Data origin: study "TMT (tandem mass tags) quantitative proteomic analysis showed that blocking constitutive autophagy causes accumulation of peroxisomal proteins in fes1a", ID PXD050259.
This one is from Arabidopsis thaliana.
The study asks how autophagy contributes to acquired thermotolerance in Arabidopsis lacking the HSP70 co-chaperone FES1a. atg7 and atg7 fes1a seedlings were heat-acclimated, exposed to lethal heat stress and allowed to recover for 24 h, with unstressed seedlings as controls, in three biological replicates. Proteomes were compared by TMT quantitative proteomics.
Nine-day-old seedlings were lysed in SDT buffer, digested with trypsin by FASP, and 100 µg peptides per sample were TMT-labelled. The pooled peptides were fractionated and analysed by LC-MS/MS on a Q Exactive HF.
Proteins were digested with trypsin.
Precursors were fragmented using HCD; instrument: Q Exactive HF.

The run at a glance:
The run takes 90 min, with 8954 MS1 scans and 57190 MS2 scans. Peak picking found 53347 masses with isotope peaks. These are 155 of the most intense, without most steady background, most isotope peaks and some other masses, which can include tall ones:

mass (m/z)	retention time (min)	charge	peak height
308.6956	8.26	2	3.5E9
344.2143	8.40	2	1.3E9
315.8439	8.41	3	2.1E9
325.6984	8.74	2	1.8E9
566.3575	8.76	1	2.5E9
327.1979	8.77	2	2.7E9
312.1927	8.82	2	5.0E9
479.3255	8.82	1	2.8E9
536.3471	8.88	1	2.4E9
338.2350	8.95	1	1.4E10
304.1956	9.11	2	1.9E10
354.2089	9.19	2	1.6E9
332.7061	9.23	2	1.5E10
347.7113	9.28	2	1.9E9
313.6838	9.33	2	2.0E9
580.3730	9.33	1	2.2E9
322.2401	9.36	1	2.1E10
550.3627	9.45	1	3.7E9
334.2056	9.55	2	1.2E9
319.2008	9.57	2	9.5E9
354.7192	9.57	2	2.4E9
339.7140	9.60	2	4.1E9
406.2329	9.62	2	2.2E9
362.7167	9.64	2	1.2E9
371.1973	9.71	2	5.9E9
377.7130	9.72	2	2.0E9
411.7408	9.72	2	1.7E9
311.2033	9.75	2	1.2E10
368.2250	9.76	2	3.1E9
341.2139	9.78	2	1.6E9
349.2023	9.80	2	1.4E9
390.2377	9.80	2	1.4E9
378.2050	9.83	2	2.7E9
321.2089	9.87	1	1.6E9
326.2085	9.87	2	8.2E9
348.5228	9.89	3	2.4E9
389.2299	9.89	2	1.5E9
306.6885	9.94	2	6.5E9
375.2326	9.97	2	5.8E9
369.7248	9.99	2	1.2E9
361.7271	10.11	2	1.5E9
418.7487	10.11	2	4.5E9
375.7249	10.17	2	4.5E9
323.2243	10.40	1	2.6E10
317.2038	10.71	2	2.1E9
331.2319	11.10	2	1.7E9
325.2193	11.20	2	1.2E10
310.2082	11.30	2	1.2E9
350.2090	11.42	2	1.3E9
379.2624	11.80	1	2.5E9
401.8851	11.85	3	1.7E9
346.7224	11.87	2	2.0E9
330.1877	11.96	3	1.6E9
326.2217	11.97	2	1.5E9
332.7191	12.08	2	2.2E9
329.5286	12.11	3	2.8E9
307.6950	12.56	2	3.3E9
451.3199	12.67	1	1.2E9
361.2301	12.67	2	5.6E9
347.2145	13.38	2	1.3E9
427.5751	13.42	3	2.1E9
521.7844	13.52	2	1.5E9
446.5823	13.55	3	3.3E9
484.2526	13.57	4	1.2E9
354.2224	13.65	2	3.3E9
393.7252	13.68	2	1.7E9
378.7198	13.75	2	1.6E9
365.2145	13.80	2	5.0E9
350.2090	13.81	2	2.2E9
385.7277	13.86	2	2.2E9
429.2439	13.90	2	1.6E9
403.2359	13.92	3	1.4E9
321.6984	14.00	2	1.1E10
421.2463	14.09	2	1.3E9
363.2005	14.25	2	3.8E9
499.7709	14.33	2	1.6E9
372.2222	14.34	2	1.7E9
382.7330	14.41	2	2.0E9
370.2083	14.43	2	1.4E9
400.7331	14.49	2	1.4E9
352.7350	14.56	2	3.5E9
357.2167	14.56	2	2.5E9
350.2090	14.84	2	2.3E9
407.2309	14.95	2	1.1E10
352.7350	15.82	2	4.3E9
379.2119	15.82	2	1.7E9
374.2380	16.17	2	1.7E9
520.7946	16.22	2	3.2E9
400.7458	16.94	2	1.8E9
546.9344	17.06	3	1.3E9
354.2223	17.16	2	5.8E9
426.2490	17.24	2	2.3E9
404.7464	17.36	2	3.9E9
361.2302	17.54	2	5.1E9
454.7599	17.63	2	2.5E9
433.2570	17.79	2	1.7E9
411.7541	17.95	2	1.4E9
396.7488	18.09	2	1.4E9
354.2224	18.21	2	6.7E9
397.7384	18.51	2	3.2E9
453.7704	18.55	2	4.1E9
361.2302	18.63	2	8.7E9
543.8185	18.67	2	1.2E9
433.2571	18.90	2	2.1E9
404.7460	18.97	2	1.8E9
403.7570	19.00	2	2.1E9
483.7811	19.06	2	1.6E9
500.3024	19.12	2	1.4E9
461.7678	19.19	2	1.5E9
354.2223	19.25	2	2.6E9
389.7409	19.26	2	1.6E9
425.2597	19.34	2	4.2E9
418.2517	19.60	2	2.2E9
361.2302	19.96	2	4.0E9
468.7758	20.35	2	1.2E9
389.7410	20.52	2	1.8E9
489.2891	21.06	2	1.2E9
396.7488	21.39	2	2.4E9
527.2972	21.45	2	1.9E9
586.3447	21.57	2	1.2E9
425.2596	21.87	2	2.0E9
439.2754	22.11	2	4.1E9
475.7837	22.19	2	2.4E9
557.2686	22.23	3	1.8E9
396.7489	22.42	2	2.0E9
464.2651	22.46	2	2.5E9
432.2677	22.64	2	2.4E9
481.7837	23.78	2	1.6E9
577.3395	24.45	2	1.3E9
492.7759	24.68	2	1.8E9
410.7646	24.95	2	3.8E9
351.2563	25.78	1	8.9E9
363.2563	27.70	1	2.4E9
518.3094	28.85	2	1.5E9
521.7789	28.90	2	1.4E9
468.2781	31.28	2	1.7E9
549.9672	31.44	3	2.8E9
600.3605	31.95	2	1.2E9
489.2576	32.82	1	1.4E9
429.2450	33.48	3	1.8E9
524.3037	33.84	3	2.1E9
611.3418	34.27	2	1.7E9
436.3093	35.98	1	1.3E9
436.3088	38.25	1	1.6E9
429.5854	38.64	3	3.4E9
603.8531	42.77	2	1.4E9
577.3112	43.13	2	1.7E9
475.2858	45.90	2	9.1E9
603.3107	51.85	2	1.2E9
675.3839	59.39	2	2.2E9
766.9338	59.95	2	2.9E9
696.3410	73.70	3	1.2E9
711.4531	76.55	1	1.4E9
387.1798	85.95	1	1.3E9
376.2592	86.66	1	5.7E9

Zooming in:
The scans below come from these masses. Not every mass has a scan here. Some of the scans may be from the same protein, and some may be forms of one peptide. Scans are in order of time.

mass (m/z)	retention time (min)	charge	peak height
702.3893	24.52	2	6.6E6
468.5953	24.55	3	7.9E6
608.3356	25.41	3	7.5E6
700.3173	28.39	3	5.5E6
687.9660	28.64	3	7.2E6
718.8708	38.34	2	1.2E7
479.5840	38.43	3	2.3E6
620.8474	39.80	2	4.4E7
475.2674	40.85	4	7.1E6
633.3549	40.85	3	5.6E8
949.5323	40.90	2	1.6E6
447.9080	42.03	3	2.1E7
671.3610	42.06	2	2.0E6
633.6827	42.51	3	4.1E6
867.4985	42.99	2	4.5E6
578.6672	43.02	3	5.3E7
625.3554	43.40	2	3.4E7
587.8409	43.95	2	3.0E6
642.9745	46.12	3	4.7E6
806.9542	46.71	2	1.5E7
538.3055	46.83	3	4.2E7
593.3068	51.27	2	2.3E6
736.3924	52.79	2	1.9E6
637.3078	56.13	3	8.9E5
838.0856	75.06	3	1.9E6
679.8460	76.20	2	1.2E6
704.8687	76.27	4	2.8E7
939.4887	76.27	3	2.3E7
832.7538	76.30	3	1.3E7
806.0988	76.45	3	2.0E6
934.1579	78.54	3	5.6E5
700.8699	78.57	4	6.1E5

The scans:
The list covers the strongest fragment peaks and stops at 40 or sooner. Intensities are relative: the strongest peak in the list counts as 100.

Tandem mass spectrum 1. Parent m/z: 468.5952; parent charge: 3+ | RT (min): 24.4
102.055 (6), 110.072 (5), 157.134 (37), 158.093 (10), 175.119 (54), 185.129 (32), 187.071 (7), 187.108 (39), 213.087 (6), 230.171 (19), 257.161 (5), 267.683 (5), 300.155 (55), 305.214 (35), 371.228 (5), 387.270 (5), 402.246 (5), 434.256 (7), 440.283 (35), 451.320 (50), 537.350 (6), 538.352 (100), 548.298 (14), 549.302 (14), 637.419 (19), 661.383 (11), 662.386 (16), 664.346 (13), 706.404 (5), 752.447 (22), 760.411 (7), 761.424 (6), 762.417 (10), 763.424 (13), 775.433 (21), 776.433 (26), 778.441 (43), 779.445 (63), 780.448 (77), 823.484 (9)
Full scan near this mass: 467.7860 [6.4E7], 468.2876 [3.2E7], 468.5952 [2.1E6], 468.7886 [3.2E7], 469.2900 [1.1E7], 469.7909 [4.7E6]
Plausible peptides:
1) [+304.2071]-ETEAAM[+15.9949]K[+304.2071] (prob. 0.25)
Source protein: Pentatricopeptide repeat-containing protein At1g26460, mitochondrial (At1g26460, Q9FZD1), if the peptide is right
Peak identities:
102.055 imm(E)
305.214 tag ion
434.256 b1
451.320 y1
664.346 b3

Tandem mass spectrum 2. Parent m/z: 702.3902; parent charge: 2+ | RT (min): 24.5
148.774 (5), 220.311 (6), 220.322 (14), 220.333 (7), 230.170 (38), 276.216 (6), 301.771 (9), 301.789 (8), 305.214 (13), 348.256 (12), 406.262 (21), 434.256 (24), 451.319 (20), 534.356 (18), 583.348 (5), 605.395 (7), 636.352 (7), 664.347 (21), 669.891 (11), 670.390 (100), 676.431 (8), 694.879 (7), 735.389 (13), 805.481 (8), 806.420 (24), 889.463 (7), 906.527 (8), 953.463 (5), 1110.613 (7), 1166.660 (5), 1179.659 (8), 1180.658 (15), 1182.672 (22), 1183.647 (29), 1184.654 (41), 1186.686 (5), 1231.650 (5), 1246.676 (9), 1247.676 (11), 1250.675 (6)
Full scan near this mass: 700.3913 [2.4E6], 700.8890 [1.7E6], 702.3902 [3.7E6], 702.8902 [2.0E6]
Plausible peptides:
1) [+304.2071]-ETEAAM[+15.9949]K[+304.2071] (prob. 0.75)
Source protein: Pentatricopeptide repeat-containing protein At1g26460, mitochondrial (At1g26460, Q9FZD1), if the peptide is right
Peak identities:
305.214 tag ion
406.262 a1
434.256 b1
451.319 y1
534.356 y2-CH4SO
605.395 y3-CH4SO
636.352 a3
664.347 b3
670.390 parent-CH4SO^2+
676.431 y4-CH4SO
735.389 b4
806.420 b5
889.463 b6-CH4SO
953.463 b6

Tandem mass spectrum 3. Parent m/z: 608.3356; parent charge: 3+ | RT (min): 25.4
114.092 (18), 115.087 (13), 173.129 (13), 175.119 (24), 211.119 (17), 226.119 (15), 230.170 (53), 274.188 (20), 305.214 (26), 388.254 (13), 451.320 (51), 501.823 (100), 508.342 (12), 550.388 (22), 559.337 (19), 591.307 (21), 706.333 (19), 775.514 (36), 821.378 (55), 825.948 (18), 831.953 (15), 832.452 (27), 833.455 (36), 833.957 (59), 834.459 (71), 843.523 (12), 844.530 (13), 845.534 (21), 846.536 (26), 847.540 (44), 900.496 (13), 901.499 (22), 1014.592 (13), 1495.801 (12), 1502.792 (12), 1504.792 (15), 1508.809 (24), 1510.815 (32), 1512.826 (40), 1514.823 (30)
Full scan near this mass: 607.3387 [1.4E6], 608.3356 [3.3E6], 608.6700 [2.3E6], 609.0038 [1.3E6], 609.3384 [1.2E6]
Plausible peptides:
1) [+304.2071]-GNDDDARPQVK[+304.2071] (prob. 0.99)
Source protein: Inositol polyphosphate multikinase alpha (IPK2a, Q9LY23)
Peak identities:
305.214 tag ion
388.254 y4^2+
451.320 y1
501.823 y6^2+
550.388 y2
559.337 y7^2+
591.307 b3
706.333 b4

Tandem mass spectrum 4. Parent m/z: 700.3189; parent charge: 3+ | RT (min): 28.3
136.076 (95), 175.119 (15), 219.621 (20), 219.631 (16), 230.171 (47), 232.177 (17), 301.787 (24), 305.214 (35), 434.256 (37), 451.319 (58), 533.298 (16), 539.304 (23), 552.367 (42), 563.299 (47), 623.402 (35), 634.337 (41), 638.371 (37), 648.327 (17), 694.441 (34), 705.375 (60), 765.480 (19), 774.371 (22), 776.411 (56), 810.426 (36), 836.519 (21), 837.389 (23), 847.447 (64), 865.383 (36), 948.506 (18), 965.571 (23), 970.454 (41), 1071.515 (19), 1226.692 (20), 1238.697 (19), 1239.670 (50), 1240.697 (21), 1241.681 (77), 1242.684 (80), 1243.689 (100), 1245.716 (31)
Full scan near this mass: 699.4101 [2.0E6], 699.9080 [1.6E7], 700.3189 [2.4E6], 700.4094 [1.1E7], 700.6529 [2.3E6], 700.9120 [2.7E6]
Plausible peptides:
1) [+304.2071]-GGNDGC[+57.0215]YTC[+57.0215]GDVGHVAR (prob. 0.99)
Source protein: Cold shock protein 1 (CSP1, O65639)
Peak identities:
136.076 imm(Y)
175.119 y1
305.214 tag ion
533.298 b3
539.304 y5
638.371 y6
648.327 b4
810.426 y8
837.389 a6
865.383 b6
970.454 y9
1071.515 y10

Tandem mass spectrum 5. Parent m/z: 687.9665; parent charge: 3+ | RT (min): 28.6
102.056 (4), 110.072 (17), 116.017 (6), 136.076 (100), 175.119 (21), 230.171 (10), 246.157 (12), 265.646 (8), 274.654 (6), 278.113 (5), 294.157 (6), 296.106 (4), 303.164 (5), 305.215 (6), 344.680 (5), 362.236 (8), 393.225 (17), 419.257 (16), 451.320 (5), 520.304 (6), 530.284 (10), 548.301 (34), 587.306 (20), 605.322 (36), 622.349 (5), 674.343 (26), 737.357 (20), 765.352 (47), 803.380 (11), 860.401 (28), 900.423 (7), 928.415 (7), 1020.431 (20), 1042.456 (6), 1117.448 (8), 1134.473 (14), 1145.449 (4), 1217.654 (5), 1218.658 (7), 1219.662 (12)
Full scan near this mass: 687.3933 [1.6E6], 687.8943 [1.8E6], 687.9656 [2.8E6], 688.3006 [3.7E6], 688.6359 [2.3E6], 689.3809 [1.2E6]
Plausible peptides:
1) [+304.2071]-GGEGC[+57.0215]YNC[+57.0215]GDTGHFAR (prob. 0.99)
Source protein: Cold shock protein 1 (CSP1, O65639)
Peak identities:
102.056 imm(E)
110.072 imm(H)
136.076 imm(Y)
175.119 y1
246.157 y2
265.646 y4^2+
278.113 int YN
294.157 y5^2+
305.215 tag ion
344.680 y6^2+
362.236 b1
393.225 y3
419.257 b2
520.304 a3
530.284 y4
548.301 b3
587.306 y5
605.322 b4
737.357 a5
765.352 b5
803.380 y7
860.401 y8
900.423 a6
928.415 b6
1020.431 y9
1042.456 b7
1117.448 y10-NH3
1134.473 y10

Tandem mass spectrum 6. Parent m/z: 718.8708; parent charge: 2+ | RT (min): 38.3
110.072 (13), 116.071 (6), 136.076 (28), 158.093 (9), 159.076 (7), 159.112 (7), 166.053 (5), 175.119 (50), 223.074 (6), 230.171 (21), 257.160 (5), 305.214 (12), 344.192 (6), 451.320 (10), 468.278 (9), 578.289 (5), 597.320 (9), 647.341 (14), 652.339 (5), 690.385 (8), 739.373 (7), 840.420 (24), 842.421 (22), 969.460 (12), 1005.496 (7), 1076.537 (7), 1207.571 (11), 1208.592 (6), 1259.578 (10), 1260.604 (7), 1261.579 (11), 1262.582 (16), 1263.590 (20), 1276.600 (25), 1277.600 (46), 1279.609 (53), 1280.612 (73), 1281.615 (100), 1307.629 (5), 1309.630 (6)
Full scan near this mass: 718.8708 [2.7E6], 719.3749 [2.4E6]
Plausible peptides:
1) [+304.2071]-YETSGYASVR (prob. 0.99)
Source protein: 3-hydroxyisobutyryl-CoA hydrolase-like protein 5 (At1g06550, Q9SHJ8)
Peak identities:
136.076 imm(Y)
158.093 y1-NH3
175.119 y1
257.160 y2-NH3
305.214 tag ion
344.192 y3-NH3
468.278 b1
578.289 y5-NH3
597.320 b2
652.339 y6
739.373 y7
840.420 y8
842.421 b5
969.460 y9

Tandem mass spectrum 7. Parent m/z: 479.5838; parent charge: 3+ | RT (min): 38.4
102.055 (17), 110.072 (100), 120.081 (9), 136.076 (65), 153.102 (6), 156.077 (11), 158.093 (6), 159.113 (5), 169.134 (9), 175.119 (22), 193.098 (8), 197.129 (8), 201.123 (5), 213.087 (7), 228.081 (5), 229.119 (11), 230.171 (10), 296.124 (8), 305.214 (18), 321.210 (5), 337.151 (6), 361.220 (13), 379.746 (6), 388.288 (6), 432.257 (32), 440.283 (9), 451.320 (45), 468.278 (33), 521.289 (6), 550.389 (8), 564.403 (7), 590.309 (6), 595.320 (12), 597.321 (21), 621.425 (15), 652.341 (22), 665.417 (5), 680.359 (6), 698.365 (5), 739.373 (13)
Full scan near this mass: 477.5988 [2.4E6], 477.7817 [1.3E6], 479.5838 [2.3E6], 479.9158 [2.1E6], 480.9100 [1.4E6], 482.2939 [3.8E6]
Same neutral mass as scan 6, at another charge and at about the same time. The peaks in common include that scan's b1, b2, y1, y6 and y7.
Plausible peptides:
1) [+304.2071]-YETSGYASVR (prob. 0.99)
Source protein: 3-hydroxyisobutyryl-CoA hydrolase-like protein 5 (At1g06550, Q9SHJ8)
Peak identities:
102.055 imm(E)
136.076 imm(Y)
158.093 y1-NH3
175.119 y1
305.214 tag ion
361.220 y3
432.257 y4
440.283 a1
468.278 b1
595.320 y5
597.321 b2
652.341 y6
680.359 b3-H2O
698.365 b3
739.373 y7

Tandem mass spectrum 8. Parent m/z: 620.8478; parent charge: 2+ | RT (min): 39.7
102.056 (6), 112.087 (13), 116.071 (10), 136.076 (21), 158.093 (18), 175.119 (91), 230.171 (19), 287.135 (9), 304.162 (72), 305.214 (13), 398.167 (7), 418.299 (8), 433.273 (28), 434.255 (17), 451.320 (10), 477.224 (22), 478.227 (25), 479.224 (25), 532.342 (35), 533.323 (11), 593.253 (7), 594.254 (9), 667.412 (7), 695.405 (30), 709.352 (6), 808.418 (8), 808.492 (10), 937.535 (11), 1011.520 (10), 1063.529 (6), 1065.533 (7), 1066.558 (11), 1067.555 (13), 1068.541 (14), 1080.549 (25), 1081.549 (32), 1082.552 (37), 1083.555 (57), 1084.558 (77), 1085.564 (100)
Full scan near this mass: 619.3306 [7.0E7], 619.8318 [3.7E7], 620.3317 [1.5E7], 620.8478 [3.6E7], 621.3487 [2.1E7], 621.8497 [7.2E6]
Plausible peptides:
1) [+304.2071]-QVYIEER (prob. 0.99)
Source protein: Uncharacterized protein (AN1_LOCUS24596, A0A5S9YAR6)
Peak identities:
102.056 imm(E)
112.087 imm(R-NH3)
136.076 imm(Y)
158.093 y1-NH3
175.119 y1
287.135 y2-NH3
304.162 y2
305.214 tag ion
433.273 b1
532.342 b2
667.412 a3
695.405 b3
709.352 y5
808.418 y6
808.492 b4
937.535 b5

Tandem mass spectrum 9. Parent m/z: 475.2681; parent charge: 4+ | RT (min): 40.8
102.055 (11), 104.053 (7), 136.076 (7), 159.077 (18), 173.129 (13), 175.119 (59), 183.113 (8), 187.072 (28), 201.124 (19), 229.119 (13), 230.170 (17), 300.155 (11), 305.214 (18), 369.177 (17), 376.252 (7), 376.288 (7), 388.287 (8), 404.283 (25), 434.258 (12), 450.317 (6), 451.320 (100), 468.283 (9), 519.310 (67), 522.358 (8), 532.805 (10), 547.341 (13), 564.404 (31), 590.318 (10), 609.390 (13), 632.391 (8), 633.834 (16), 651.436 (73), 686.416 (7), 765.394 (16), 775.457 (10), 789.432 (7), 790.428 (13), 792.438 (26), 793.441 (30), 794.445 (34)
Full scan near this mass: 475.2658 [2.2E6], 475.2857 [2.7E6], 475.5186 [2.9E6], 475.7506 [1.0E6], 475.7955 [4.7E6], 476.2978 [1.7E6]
Plausible peptides:
1) [+304.2071]-VDISDEAQK[+304.2071]ER (prob. 0.99)
Source protein: Probable elongation factor 1-gamma 2 (At1g57720, Q9FVT2) (or a close relative)
Peak identities:
102.055 imm(E)
175.119 y1
305.214 tag ion
376.288 a1
404.283 b1
468.283 y5^2+
519.310 b2
532.805 y6^2+
590.318 y7^2+
632.391 b3
633.834 y8^2+
789.432 b9-NH3^2+

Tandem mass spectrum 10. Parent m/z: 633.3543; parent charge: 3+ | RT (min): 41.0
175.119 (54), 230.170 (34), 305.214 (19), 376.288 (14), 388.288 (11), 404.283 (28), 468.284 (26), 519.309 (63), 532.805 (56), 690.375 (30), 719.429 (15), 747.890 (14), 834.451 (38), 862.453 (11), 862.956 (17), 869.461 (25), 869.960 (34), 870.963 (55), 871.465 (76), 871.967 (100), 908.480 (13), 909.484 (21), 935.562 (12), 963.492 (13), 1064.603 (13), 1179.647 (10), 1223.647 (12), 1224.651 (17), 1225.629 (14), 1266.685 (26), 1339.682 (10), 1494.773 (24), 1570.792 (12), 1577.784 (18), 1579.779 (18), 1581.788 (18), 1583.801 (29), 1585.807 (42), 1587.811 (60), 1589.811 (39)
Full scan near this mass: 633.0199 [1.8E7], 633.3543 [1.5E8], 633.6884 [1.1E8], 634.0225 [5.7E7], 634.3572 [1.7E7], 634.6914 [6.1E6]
The same neutral mass as scan 9, in a different charge state and at about the same time. The peaks in common include that scan's b1, b2, y1, y5^2+ and y6^2+.
Plausible peptides:
1) [+304.2071]-VDISDEAQK[+304.2071]ER (prob. 0.99)
Source protein: Probable elongation factor 1-gamma 2 (At1g57720, Q9FVT2) (or a close relative)
Peak identities:
175.119 y1
305.214 tag ion
376.288 a1
404.283 b1
468.284 y5^2+
519.309 b2
532.805 y6^2+
690.375 y9^2+
719.429 b4
747.890 y10^2+
834.451 b5
935.562 y5
963.492 b6
1064.603 y6
1494.773 y10

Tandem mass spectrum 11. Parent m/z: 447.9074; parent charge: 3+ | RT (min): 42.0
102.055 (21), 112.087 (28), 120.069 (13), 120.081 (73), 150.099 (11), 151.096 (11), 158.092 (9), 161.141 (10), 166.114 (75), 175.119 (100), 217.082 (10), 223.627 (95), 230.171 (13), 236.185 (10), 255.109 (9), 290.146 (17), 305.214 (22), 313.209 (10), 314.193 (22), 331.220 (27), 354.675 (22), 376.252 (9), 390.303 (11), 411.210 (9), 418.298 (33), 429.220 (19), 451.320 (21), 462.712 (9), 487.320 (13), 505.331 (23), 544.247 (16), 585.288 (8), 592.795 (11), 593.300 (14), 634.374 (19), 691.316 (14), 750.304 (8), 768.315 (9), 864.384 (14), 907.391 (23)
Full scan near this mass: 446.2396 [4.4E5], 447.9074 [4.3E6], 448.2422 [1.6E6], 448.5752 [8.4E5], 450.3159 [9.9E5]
Plausible peptides:
1) [+304.2071]-LSEFDDRR (prob. 0.99)
Source protein: Leucine-rich repeat extensin-like protein 4 (LRX4, Q9LHF1)
Peak identities:
102.055 imm(E)
112.087 imm(R-NH3)
120.081 imm(F)
158.092 y1-NH3
166.114 y2^2+
175.119 y1
217.082 int SE
223.627 y3^2+
305.214 tag ion
313.209 y2-H2O
314.193 y2-NH3
331.220 y2
354.675 y5^2+
390.303 a1
418.298 b1
429.220 y3-NH3
462.712 y7^2+
487.320 b2-H2O
505.331 b2
544.247 y4-NH3
634.374 b3
691.316 y5-NH3
907.391 y7-NH3

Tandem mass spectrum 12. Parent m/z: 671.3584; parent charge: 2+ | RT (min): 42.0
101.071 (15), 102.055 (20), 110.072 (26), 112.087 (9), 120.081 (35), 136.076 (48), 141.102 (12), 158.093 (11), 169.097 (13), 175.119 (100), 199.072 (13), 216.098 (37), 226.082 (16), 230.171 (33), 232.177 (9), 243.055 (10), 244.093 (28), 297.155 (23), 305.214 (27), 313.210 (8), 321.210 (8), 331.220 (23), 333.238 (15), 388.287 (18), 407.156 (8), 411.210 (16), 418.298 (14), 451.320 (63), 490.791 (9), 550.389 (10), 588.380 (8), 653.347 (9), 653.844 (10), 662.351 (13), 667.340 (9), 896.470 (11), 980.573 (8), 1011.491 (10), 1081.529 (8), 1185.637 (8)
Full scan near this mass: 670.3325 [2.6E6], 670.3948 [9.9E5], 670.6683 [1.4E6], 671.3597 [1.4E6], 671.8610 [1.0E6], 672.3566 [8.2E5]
The same neutral mass as scan 11, at another charge and at about the same time. Shared peaks include scan 11's b1, y1 and y2.
Plausible peptides:
1) [+304.2071]-LSEFDDRR (prob. 0.95)
Source protein: Leucine-rich repeat extensin-like protein 4 (LRX4, Q9LHF1)
Peak identities:
102.055 imm(E)
112.087 imm(R-NH3)
120.081 imm(F)
158.093 y1-NH3
175.119 y1
305.214 tag ion
313.210 y2-H2O
331.220 y2
418.298 b1
662.351 parent-H2O^2+
896.470 b5
1011.491 b6

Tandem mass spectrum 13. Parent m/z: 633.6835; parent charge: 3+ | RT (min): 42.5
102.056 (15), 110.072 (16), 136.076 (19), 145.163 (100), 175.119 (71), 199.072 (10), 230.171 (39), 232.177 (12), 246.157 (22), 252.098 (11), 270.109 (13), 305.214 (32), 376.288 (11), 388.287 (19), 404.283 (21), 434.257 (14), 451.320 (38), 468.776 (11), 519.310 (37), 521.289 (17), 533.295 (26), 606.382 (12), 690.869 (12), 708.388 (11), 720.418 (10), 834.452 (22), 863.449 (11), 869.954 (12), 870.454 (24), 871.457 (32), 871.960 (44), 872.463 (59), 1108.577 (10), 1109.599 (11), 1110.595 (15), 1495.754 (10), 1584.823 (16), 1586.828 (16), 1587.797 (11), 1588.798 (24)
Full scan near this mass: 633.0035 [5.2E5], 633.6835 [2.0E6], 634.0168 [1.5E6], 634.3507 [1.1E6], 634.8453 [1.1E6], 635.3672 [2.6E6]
Relative to scan 9, the neutral mass is about 0.99 Da heavier. Recurring here: that scan's b1, b2 and y1. Moved by the same mass, divided by the ion's charge: scan 9's y5^2+ to 468.776, y6^2+ to 533.295.
Plausible peptides:
1) [+304.2071]-VDISDEAQ[+0.9840]K[+304.2071]ER (prob. 0.95)
Source protein: Probable elongation factor 1-gamma 2 (At1g57720, Q9FVT2) (or a close relative)
Peak identities:
102.056 imm(E)
175.119 y1
305.214 tag ion
376.288 a1
404.283 b1
468.776 y5^2+
519.310 b2
533.295 y6^2+
690.869 y9^2+
834.452 b5
1495.754 y10

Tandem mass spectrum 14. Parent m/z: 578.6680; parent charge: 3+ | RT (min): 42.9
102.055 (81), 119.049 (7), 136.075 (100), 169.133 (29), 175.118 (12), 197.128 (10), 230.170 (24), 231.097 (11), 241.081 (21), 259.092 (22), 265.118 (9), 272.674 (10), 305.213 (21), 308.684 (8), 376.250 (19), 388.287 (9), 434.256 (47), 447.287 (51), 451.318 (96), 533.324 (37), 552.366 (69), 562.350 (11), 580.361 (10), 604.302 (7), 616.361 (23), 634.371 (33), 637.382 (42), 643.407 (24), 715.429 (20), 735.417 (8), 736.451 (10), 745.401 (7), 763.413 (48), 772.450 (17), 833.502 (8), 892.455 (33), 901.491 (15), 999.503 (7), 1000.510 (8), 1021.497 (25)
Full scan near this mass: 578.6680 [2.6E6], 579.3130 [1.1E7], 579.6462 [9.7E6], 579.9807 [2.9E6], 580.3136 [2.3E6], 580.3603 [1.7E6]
Plausible peptides:
1) [+304.2071]-AAPVEEPVGEK[+304.2071] (prob. 0.99)
Source protein: Uncharacterized protein (AN1_LOCUS24596, A0A5S9YAR6)
Peak identities:
102.055 imm(E)
305.213 tag ion
376.250 b1
447.287 b2
451.318 y1
562.350 y2-H2O
580.361 y2
637.382 y3
643.407 b4
736.451 y4
772.450 b5
833.502 y5
901.491 b6
Likely also present: [+304.2071]-EVTEEEYTK[+304.2071], charge 3, m/z 579.31; its peaks: b2 533.324, y2 552.366, b3 634.371, y3 715.429, b4 763.413, b5 892.455, b6 1021.497

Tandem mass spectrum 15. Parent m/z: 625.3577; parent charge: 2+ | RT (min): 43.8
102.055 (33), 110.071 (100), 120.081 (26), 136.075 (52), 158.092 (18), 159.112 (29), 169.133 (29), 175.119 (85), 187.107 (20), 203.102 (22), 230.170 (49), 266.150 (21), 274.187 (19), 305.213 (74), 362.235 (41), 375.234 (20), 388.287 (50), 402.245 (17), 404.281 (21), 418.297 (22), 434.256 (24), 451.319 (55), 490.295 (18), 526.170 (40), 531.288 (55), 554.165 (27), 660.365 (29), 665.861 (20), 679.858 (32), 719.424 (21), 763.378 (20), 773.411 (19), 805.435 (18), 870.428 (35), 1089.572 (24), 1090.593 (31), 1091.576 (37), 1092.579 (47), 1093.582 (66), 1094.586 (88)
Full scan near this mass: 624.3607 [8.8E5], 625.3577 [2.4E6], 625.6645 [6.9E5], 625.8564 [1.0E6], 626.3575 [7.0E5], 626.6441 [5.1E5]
Plausible peptides:
1) [+304.2071]-IVSDENLR (prob. 0.95)
Source protein: Phospholipase A I (PLA1, F4HX15)
Peak identities:
102.055 imm(E)
158.092 y1-NH3
175.119 y1
266.150 y4^2+
305.213 tag ion
402.245 y3
418.297 b1
531.288 y4
719.424 b4

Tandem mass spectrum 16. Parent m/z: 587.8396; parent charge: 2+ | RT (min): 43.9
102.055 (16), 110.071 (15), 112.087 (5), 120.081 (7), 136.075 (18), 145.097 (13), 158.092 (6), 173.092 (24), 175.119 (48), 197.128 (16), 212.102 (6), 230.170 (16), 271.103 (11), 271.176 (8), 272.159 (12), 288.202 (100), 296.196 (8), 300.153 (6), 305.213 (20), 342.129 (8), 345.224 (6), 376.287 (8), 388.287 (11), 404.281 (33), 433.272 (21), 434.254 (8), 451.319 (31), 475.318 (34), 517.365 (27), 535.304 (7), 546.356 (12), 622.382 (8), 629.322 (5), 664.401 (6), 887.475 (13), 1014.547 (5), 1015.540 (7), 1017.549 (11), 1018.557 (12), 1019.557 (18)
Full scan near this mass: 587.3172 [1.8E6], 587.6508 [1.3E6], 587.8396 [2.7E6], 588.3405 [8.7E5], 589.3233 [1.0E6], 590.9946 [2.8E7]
Plausible peptides:
1) [+304.2071]-QLPEDIR (prob. 0.70)
Source protein: Agmatine deiminase (AIH, Q8GWW7), if the peptide is right
Peak identities:
102.055 imm(E)
112.087 imm(R-NH3)
158.092 y1-NH3
175.119 y1
271.176 y2-NH3
288.202 y2
305.213 tag ion
342.129 int PED
433.272 b1
546.356 b2
629.322 y5
887.475 b5

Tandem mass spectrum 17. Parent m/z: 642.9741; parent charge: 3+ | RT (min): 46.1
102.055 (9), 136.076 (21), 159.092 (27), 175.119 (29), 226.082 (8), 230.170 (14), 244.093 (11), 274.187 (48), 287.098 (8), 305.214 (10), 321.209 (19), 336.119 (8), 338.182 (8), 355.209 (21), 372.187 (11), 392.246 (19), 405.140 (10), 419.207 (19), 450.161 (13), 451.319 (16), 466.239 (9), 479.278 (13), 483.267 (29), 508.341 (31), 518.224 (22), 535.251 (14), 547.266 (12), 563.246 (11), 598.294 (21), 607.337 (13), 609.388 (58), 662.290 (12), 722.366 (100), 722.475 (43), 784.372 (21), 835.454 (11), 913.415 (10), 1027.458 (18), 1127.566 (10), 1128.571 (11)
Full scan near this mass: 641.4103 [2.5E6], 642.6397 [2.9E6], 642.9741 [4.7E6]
Plausible peptides:
1) [+304.2071]-SSQDINEWDQPM[+15.9949]R at M+1 (prob. 0.98)
Source protein: Uncharacterized protein (AN1_LOCUS24596, A0A5S9YAR6)
Peak identities:
102.055 imm(E)
159.092 imm(W)
175.119 y1
305.214 tag ion
355.209 y3-CH4SO
392.246 b1
419.207 y3
479.278 b2
483.267 y4-CH4SO
547.266 y4
598.294 y5-CH4SO
607.337 b3
662.290 y5
722.366 b4
784.372 y6-CH4SO
835.454 b5
913.415 y7-CH4SO
1027.458 y8-CH4SO

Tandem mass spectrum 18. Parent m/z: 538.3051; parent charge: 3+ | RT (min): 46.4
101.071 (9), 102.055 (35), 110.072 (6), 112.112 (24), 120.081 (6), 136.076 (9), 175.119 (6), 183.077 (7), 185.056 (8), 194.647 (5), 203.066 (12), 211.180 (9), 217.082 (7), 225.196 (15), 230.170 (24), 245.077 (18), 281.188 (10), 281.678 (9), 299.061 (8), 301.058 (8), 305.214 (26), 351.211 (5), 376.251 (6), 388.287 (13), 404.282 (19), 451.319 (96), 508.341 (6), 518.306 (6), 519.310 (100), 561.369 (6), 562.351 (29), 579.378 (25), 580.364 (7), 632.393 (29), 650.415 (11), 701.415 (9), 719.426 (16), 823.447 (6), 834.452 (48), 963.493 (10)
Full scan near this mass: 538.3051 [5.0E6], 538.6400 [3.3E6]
Against scan 10, the neutral mass is about 285.15 Da lighter. Shared peaks include scan 10's b1, b2, b4, b5 and b6. Moved by the same mass: that scan's y5 to 650.415 (y3 here).
Plausible peptides:
1) [+304.2071]-VDISDEAQK[+304.2071] (prob. 0.99)
Source protein: Probable elongation factor 1-gamma 2 (At1g57720, Q9FVT2) (or a close relative)
Peak identities:
101.071 imm(Q)
102.055 imm(E)
185.056 int SD-H2O
203.066 int SD
217.082 int DE-CO
245.077 int DE
281.678 y2-NH3^2+
305.214 tag ion
404.282 b1
451.319 y1
519.310 b2
561.369 y2-H2O
562.351 y2-NH3
579.378 y2
632.393 b3
650.415 y3
701.415 b4-H2O
719.426 b4
834.452 b5
963.493 b6

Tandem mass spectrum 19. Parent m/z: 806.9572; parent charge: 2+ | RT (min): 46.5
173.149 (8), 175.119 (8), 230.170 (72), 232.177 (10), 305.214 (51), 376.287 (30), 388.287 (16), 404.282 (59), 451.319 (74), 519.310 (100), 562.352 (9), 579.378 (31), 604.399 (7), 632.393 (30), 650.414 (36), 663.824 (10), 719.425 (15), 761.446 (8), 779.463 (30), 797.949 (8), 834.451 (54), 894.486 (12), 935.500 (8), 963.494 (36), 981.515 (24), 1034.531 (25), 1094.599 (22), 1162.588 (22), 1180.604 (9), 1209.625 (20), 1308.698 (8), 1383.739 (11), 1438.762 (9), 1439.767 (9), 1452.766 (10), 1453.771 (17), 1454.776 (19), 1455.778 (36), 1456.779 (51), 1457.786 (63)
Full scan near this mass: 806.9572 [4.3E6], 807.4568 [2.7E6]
Same neutral mass as scan 18, at another charge and at about the same time. Recurring here: that scan's b2, b3, b4, b5, b6, y1, y2 and y3.
Plausible peptides:
1) [+304.2071]-VDISDEAQK[+304.2071] (prob. 0.99)
Source protein: Probable elongation factor 1-gamma 2 (At1g57720, Q9FVT2) (or a close relative)
Peak identities:
305.214 tag ion
376.287 a1
404.282 b1
451.319 y1
519.310 b2
562.352 y2-NH3
579.378 y2
604.399 a3
632.393 b3
650.414 y3
719.425 b4
761.446 y4-H2O
779.463 y4
797.949 parent-H2O^2+
834.451 b5
894.486 y5
935.500 a6
963.494 b6
981.515 y6
1034.531 b7
1094.599 y7
1162.588 b8
1209.625 y8

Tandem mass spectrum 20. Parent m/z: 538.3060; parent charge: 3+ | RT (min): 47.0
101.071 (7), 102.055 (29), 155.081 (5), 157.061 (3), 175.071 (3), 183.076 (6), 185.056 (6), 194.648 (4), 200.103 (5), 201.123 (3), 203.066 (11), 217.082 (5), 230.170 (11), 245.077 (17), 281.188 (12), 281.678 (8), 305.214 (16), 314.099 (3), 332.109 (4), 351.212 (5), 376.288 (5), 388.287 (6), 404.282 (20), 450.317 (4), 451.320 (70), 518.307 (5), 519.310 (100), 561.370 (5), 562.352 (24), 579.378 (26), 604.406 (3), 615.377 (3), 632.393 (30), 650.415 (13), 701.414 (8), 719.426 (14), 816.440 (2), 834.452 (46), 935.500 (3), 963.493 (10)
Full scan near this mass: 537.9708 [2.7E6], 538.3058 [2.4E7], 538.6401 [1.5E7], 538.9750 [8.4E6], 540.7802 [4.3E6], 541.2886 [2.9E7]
Same precursor as scan 18. Shared peaks include scan 18's b2, b3, b4, b5, b6, y1, y2 and y3.
Plausible peptides:
1) [+304.2071]-VDISDEAQK[+304.2071] (prob. 0.99)
Source protein: Probable elongation factor 1-gamma 2 (At1g57720, Q9FVT2) (or a close relative)
Peak identities:
101.071 imm(Q)
102.055 imm(E)
175.071 int SD-CO
185.056 int SD-H2O
200.103 int AQ
201.123 int IS
203.066 int SD
217.082 int DE-CO
245.077 int DE
281.678 y2-NH3^2+
305.214 tag ion
314.099 int SDE-H2O
332.109 int SDE
376.288 a1
404.282 b1
451.320 y1
519.310 b2
561.370 y2-H2O
562.352 y2-NH3
579.378 y2
632.393 b3
650.415 y3
701.414 b4-H2O
719.426 b4
816.440 b5-H2O
834.452 b5
935.500 a6
963.493 b6

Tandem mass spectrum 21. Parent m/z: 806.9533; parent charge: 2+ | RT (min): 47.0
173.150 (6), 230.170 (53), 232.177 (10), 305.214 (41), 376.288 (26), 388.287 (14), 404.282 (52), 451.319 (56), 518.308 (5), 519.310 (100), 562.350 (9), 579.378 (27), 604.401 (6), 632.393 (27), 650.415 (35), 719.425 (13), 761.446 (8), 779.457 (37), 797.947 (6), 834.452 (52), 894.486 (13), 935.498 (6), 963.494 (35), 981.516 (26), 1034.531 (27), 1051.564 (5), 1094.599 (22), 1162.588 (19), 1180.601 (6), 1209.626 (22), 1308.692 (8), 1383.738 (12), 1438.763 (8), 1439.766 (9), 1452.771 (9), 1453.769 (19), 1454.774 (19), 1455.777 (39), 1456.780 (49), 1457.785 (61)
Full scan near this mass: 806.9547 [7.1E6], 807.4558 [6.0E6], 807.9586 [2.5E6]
Same neutral mass as scan 18, at another charge. The peaks in common include scan 18's b2, b3, b4, b5, b6, y1, y2 and y3.
Plausible peptides:
1) [+304.2071]-VDISDEAQK[+304.2071] (prob. 0.99)
Source protein: Probable elongation factor 1-gamma 2 (At1g57720, Q9FVT2) (or a close relative)
Peak identities:
305.214 tag ion
376.288 a1
404.282 b1
451.319 y1
519.310 b2
562.350 y2-NH3
579.378 y2
604.401 a3
632.393 b3
650.415 y3
719.425 b4
761.446 y4-H2O
779.457 y4
797.947 parent-H2O^2+
834.452 b5
894.486 y5
935.498 a6
963.494 b6
981.516 y6
1034.531 b7
1094.599 y7
1162.588 b8
1209.626 y8

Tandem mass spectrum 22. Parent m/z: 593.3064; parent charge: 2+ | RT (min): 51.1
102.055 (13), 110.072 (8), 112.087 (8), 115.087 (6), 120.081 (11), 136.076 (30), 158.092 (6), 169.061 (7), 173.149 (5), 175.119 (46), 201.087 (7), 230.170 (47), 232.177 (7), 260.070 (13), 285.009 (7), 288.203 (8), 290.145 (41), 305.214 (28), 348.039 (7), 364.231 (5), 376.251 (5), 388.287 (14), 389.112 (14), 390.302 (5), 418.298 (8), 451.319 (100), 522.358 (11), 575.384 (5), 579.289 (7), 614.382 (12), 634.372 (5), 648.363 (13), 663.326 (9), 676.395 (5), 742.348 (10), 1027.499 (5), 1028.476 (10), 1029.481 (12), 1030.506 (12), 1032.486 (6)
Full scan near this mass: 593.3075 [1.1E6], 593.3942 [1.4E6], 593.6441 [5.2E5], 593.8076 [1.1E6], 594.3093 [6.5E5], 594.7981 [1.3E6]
Against scan 11, this peptide measures about 156.10 Da lighter. Shared peaks include scan 11's b1, b3 and y1.
Plausible peptides:
1) [+304.2071]-LSEFDDR (prob. 0.90)
Source protein: Leucine-rich repeat extensin-like protein 4 (LRX4, Q9LHF1)
Peak identities:
102.055 imm(E)
112.087 imm(R-NH3)
120.081 imm(F)
158.092 y1-NH3
175.119 y1
290.145 y2
305.214 tag ion
390.302 a1
418.298 b1
634.372 b3

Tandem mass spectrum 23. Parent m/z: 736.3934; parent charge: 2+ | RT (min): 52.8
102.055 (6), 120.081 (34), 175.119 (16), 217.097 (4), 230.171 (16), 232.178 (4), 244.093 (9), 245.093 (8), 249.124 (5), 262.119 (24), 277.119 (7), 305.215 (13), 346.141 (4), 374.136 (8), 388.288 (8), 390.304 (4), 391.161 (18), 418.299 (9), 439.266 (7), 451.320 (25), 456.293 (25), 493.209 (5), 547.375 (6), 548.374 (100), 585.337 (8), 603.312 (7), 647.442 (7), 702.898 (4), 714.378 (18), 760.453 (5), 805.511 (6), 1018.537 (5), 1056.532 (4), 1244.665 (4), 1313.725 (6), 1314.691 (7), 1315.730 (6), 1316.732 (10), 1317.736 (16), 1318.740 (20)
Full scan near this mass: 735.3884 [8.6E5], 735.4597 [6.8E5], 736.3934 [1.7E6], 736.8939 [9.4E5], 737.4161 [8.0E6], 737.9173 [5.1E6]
Plausible peptides:
1) FNEFEGTVPK[+304.2071] (prob. 0.99)
Source protein: Leucine-rich repeat extensin-like protein 4 (LRX4, Q9LHF1) (or a close relative)
Peak identities:
102.055 imm(E)
120.081 imm(F)
244.093 int NE
245.093 b2-NH3
249.124 int EF-CO
262.119 b2
277.119 int EF
305.215 tag ion
374.136 b3-NH3
391.161 b3
451.320 y1
548.374 y2
647.442 y3
805.511 y5

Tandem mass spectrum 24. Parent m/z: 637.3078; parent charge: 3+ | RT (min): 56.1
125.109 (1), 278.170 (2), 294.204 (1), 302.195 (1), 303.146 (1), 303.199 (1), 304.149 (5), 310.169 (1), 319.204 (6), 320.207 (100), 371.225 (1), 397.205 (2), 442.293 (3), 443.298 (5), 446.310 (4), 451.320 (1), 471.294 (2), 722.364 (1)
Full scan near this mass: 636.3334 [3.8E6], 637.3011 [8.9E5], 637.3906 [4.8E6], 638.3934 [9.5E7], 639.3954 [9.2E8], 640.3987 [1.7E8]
Plausible peptides:
1) [+304.2071]-SSQDINEWDQPMR (prob. 0.60)
Source protein: Uncharacterized protein (AN1_LOCUS24596, A0A5S9YAR6), if the peptide is right
Peak identities:
722.364 b4

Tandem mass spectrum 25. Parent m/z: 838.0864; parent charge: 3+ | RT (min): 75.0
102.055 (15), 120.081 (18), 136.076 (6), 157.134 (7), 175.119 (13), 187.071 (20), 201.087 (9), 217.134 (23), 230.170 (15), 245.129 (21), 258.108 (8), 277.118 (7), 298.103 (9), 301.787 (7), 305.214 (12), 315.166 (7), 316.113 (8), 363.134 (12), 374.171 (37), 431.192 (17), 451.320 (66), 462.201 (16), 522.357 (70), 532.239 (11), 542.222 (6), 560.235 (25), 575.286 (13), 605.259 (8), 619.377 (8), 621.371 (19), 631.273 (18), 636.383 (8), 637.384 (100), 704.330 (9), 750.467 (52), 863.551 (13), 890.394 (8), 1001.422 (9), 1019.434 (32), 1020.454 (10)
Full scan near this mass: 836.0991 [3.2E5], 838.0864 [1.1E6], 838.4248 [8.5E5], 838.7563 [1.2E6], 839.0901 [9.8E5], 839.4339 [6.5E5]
Plausible peptides:
1) VSQM[+15.9949]IEDAEPFEGEALLDAK[+304.2071] (prob. 0.99)
Source protein: Probable elongation factor 1-gamma 2 (At1g57720, Q9FVT2) (or a close relative)
Peak identities:
102.055 imm(E)
120.081 imm(F)
187.071 int DA
201.087 int AE
217.134 int PF-CO
245.129 int PF
258.108 int GEA
277.118 int FE
298.103 int EDA-H2O
305.214 tag ion
315.166 b3
316.113 int EDA
363.134 int SQM[+15.9949]
374.171 int EPF
431.192 int PFEG
451.320 y1
462.201 b4
522.357 y2
560.235 int PFEGE
575.286 b5
619.377 y3-H2O
631.273 int PFEGEA
637.384 y3
704.330 b6
750.467 y4
863.551 y5
890.394 b8
1001.422 b9-H2O
1019.434 b9

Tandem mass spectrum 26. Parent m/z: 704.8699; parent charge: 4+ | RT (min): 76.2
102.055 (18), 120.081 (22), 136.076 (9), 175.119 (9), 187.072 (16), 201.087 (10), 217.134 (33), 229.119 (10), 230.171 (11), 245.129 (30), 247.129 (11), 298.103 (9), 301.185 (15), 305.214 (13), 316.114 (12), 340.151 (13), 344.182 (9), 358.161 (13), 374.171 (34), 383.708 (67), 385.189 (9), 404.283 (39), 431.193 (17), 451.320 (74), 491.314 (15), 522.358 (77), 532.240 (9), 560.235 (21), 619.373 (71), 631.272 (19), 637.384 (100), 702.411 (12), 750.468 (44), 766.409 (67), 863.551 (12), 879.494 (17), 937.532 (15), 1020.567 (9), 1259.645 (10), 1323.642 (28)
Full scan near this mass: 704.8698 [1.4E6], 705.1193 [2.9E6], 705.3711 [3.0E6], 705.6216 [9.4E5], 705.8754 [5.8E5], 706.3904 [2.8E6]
Against scan 25, the neutral mass is about 304.21 Da heavier. Shared peaks include scan 25's y1, y2, y3, y4 and y5. Moved by the same mass: scan 25's b3 to 619.373, b4 to 766.409, b5 to 879.494, b9 to 1323.642.
Plausible peptides:
1) [+304.2071]-VSQM[+15.9949]IEDAEPFEGEALLDAK[+304.2071] (prob. 0.99)
Source protein: Probable elongation factor 1-gamma 2 (At1g57720, Q9FVT2) (or a close relative)
Peak identities:
102.055 imm(E)
120.081 imm(F)
187.072 int DA
201.087 int AE
217.134 int PF-CO
229.119 int LD
245.129 int PF
298.103 int EDA-H2O
305.214 tag ion
316.114 int EDA
340.151 int IED-H2O
358.161 int IED
374.171 int EPF
404.283 b1
431.193 int PFEG
451.320 y1
491.314 b2
522.358 y2
560.235 int PFEGE
619.373 b3
631.272 int PFEGEA
637.384 y3
702.411 b4-CH4SO
750.468 y4
766.409 b4
863.551 y5
879.494 b5
1259.645 b9-CH4SO
1323.642 b9

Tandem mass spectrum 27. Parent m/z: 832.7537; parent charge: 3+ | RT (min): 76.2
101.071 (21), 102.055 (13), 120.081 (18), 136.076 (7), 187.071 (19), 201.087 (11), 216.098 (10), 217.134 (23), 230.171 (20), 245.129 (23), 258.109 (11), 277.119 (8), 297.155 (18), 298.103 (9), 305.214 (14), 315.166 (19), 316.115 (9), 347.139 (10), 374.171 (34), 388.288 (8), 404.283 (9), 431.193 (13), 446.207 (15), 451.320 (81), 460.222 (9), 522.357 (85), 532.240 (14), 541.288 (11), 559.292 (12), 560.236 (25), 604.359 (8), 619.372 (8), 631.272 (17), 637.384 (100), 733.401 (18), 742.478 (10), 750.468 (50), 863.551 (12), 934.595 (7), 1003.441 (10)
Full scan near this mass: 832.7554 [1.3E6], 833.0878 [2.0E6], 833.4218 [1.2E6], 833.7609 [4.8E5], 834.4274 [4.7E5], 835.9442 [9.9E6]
Against scan 25, this peptide measures about 16.00 Da lighter. Shared peaks include that scan's b3, y1, y2, y3, y4 and y5. Shifted by that mass: scan 25's b4 to 446.207, b5 to 559.292, b9 to 1003.441.
Plausible peptides:
1) VSQMIEDAEPFEGEALLDAK[+304.2071] (prob. 0.99)
Source protein: Probable elongation factor 1-gamma 2 (At1g57720, Q9FVT2) (or a close relative)
Peak identities:
101.071 imm(Q)
102.055 imm(E)
120.081 imm(F)
187.071 int DA
201.087 int AE
216.098 int SQ
217.134 int PF-CO
245.129 int PF
258.109 int GEA
277.119 int FE
297.155 b3-H2O
298.103 int EDA-H2O
305.214 tag ion
315.166 b3
316.115 int EDA
347.139 int SQM
374.171 int EPF
431.193 int PFEG
446.207 b4
451.320 y1
460.222 int SQMI
522.357 y2
559.292 b5
560.236 int PFEGE
619.372 y3-H2O
631.272 int PFEGEA
637.384 y3
750.468 y4
863.551 y5
934.595 y6
1003.441 b9

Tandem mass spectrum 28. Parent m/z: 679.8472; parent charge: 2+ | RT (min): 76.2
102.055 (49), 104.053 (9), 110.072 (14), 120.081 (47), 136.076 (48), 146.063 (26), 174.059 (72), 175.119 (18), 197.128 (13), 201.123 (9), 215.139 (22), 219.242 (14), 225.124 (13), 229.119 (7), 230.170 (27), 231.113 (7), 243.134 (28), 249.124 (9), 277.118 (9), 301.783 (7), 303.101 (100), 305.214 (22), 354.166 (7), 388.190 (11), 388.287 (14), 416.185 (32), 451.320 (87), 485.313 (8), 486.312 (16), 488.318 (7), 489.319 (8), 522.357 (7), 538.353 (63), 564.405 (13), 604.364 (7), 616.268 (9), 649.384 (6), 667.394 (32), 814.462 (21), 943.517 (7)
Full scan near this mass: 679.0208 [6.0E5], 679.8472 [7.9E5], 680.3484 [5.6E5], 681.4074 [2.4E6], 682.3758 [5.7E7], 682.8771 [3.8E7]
Plausible peptides:
1) [+42.0106]-MELEFESK[+304.2071] (prob. 0.98)
Source protein: 2-(3-amino-3-carboxypropyl)histidine synthase subunit 2 (AXX17_At3g54040, A0A178VG74)
Peak identities:
102.055 imm(E)
104.053 imm(M)
120.081 imm(F)
146.063 a1
174.059 b1
215.139 int EL-CO
225.124 int EL-H2O
243.134 int EL
249.124 int EF-CO
277.118 int EF
303.101 b2
305.214 tag ion
388.190 a3
416.185 b3
451.320 y1
538.353 y2
649.384 y3-H2O
667.394 y3
814.462 y4

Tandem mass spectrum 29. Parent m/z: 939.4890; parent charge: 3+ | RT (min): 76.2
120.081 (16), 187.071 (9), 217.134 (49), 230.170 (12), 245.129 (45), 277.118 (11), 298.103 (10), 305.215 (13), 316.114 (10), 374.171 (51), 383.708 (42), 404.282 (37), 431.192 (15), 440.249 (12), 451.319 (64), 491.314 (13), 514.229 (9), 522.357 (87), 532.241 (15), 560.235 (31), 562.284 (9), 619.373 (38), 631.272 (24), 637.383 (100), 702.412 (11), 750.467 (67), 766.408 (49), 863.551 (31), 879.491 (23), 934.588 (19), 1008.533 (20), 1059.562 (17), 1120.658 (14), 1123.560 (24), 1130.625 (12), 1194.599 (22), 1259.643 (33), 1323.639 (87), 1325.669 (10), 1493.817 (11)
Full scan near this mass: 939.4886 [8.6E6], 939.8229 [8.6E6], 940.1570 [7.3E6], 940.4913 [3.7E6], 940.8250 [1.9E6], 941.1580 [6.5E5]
Same neutral mass as scan 26, in a different charge state and at about the same time. Recurring here: scan 26's b4, b5, b9, y1, y2, y3, y4 and y5.
Plausible peptides:
1) [+304.2071]-VSQM[+15.9949]IEDAEPFEGEALLDAK[+304.2071] (prob. 0.99)
Source protein: Probable elongation factor 1-gamma 2 (At1g57720, Q9FVT2) (or a close relative)
Peak identities:
120.081 imm(F)
187.071 int DA
217.134 int PF-CO
245.129 int PF
277.118 int FE
298.103 int EDA-H2O
305.215 tag ion
316.114 int EDA
374.171 int EPF
404.282 b1
431.192 int PFEG
451.319 y1
491.314 b2
522.357 y2
560.235 int PFEGE
619.373 b3
631.272 int PFEGEA
637.383 y3
702.412 b4-CH4SO
750.467 y4
766.408 b4
863.551 y5
879.491 b5
934.588 y6
1008.533 b6
1059.562 b7-CH4SO
1120.658 y8
1123.560 b7
1194.599 b8
1259.643 b9-CH4SO
1323.639 b9
1493.817 y11

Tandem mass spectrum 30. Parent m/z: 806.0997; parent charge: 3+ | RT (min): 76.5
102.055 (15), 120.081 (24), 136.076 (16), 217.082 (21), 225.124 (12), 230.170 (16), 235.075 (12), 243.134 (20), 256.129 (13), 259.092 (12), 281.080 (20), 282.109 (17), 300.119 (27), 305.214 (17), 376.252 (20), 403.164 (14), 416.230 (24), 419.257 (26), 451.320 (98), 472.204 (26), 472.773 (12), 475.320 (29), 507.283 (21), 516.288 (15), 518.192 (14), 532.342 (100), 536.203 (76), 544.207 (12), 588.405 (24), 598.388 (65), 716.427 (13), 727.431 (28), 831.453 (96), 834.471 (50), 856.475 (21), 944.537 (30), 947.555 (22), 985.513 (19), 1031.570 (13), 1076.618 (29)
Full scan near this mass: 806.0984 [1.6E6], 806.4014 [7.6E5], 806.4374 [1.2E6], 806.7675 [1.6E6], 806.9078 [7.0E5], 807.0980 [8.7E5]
Plausible peptides:
1) [+304.2071]-NLPSDISASEIEEEFK[+304.2071] (prob. 0.99)
Source protein: Uncharacterized protein (AN1_LOCUS24596, A0A5S9YAR6)
Peak identities:
102.055 imm(E)
120.081 imm(F)
217.082 int SE
225.124 int EI-H2O
243.134 int EI
259.092 int EE
282.109 int PSD-H2O
300.119 int PSD
305.214 tag ion
419.257 b1
451.320 y1
532.342 b2
598.388 y2
716.427 b4
727.431 y3
831.453 b5
856.475 y4
944.537 b6
985.513 y5
1031.570 b7

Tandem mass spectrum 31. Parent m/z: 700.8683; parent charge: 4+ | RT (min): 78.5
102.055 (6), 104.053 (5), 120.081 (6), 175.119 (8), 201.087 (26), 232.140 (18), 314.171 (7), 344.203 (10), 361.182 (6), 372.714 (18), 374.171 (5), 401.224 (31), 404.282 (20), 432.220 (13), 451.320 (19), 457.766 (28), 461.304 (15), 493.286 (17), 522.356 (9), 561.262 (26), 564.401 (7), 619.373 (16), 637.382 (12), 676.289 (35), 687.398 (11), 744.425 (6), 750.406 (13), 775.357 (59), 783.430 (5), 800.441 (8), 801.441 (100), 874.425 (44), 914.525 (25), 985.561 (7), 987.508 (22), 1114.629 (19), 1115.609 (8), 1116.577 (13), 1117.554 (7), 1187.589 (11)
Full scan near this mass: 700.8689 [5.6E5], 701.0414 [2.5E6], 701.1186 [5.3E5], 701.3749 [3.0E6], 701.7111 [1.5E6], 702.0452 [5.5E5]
Relative to scan 27, this peptide measures about 304.20 Da heavier. Shared peaks include that scan's y1, y2 and y3. Shifted by that mass: that scan's b3 to 619.373, b4 to 750.406.
Plausible peptides:
1) [+304.2071]-VSQMIEDAEPFEGEALLDAK[+304.2071] (prob. 0.90)
Source protein: Probable elongation factor 1-gamma 2 (At1g57720, Q9FVT2) (or a close relative)
Peak identities:
102.055 imm(E)
104.053 imm(M)
120.081 imm(F)
404.282 b1
451.320 y1
522.356 y2
619.373 b3
637.382 y3
750.406 b4

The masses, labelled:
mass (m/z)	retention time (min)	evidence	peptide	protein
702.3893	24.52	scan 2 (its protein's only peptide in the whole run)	[+304.2071]-ETEAAM[+15.9949]K[+304.2071] (uncertain)	At1g26460, if the peptide is right (rests on one peptide)
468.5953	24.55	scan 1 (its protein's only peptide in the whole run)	[+304.2071]-ETEAAM[+15.9949]K[+304.2071] (only a guess)	At1g26460, if the peptide is right (rests on one peptide)
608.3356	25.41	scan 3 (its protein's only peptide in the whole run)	[+304.2071]-GNDDDARPQVK[+304.2071]	IPK2a (rests on one peptide)
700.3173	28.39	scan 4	[+304.2071]-GGNDGC[+57.0215]YTC[+57.0215]GDVGHVAR	CSP1
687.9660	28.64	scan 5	[+304.2071]-GGEGC[+57.0215]YNC[+57.0215]GDTGHFAR	CSP1
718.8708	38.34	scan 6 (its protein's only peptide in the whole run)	[+304.2071]-YETSGYASVR	At1g06550 (rests on one peptide)
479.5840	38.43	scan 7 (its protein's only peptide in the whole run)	[+304.2071]-YETSGYASVR	At1g06550 (rests on one peptide)
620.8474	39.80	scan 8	[+304.2071]-QVYIEER	Uncharacterized protein (A0A5S9YAR6)
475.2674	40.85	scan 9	[+304.2071]-VDISDEAQK[+304.2071]ER	At1g57720 (or a close relative)
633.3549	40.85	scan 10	[+304.2071]-VDISDEAQK[+304.2071]ER	At1g57720 (or a close relative)
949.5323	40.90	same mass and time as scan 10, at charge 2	[+304.2071]-VDISDEAQK[+304.2071]ER	At1g57720 (or a close relative)
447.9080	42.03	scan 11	[+304.2071]-LSEFDDRR	LRX4
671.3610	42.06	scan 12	[+304.2071]-LSEFDDRR	LRX4
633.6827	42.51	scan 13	[+304.2071]-VDISDEAQ[+0.9840]K[+304.2071]ER	At1g57720 (or a close relative)
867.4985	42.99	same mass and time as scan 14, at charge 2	[+304.2071]-AAPVEEPVGEK[+304.2071]	Uncharacterized protein (A0A5S9YAR6)
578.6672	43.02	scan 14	[+304.2071]-AAPVEEPVGEK[+304.2071]	Uncharacterized protein (A0A5S9YAR6)
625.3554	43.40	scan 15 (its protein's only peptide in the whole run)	[+304.2071]-IVSDENLR	PLA1 (rests on one peptide)
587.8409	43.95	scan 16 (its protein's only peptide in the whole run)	[+304.2071]-QLPEDIR (uncertain)	AIH, if the peptide is right (rests on one peptide)
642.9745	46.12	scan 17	[+304.2071]-SSQDINEWDQPM[+15.9949]R at M+1	Uncharacterized protein (A0A5S9YAR6)
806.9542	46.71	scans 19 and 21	[+304.2071]-VDISDEAQK[+304.2071]	At1g57720 (or a close relative)
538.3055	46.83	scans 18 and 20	[+304.2071]-VDISDEAQK[+304.2071]	At1g57720 (or a close relative)
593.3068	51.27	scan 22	[+304.2071]-LSEFDDR	LRX4
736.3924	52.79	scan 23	FNEFEGTVPK[+304.2071]	LRX4 (or a close relative)
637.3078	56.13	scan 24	[+304.2071]-SSQDINEWDQPMR (uncertain)	Uncharacterized protein (A0A5S9YAR6), if the peptide is right
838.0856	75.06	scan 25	VSQM[+15.9949]IEDAEPFEGEALLDAK[+304.2071]	At1g57720 (or a close relative)
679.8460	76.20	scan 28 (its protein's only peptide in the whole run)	[+42.0106]-MELEFESK[+304.2071]	2-(3-amino-3-carboxypropyl)histidine synthase subunit 2 (A0A178VG74) (rests on one peptide)
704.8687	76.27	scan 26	[+304.2071]-VSQM[+15.9949]IEDAEPFEGEALLDAK[+304.2071]	At1g57720 (or a close relative)
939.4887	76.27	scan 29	[+304.2071]-VSQM[+15.9949]IEDAEPFEGEALLDAK[+304.2071]	At1g57720 (or a close relative)
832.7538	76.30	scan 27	VSQMIEDAEPFEGEALLDAK[+304.2071]	At1g57720 (or a close relative)
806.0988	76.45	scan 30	[+304.2071]-NLPSDISASEIEEEFK[+304.2071]	Uncharacterized protein (A0A5S9YAR6)
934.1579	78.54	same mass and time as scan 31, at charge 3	[+304.2071]-VSQMIEDAEPFEGEALLDAK[+304.2071]	At1g57720 (or a close relative)
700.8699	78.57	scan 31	[+304.2071]-VSQMIEDAEPFEGEALLDAK[+304.2071]	At1g57720 (or a close relative)

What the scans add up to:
- Scans 4 and 5: 2 peptides of Cold shock protein 1 (CSP1, O65639). These scans cover residues 130-145 and 161-177 of its 299 residues.
- Scans 8, 14, 17 and 30: 4 peptides of Uncharacterized protein (AN1_LOCUS24596, A0A5S9YAR6). These scans cover residues 228-238, 268-280, 327-342 and 391-397 of its 455 residues. Scan 24 may belong here too.
- Scans 9, 10, 13, 18, 19, 20, 21, 25, 26, 27, 29 and 31: 3 peptides of Probable elongation factor 1-gamma 2 (At1g57720, Q9FVT2). These scans cover residues 380-410 of its 413 residues. Each could also come from a close relative.
- Scans 11, 12, 22 and 23: 3 peptides of Leucine-rich repeat extensin-like protein 4 (LRX4, Q9LHF1). These scans cover residues 203-212 and 358-365 of its 494 residues. 1 of the peptides could also come from a close relative.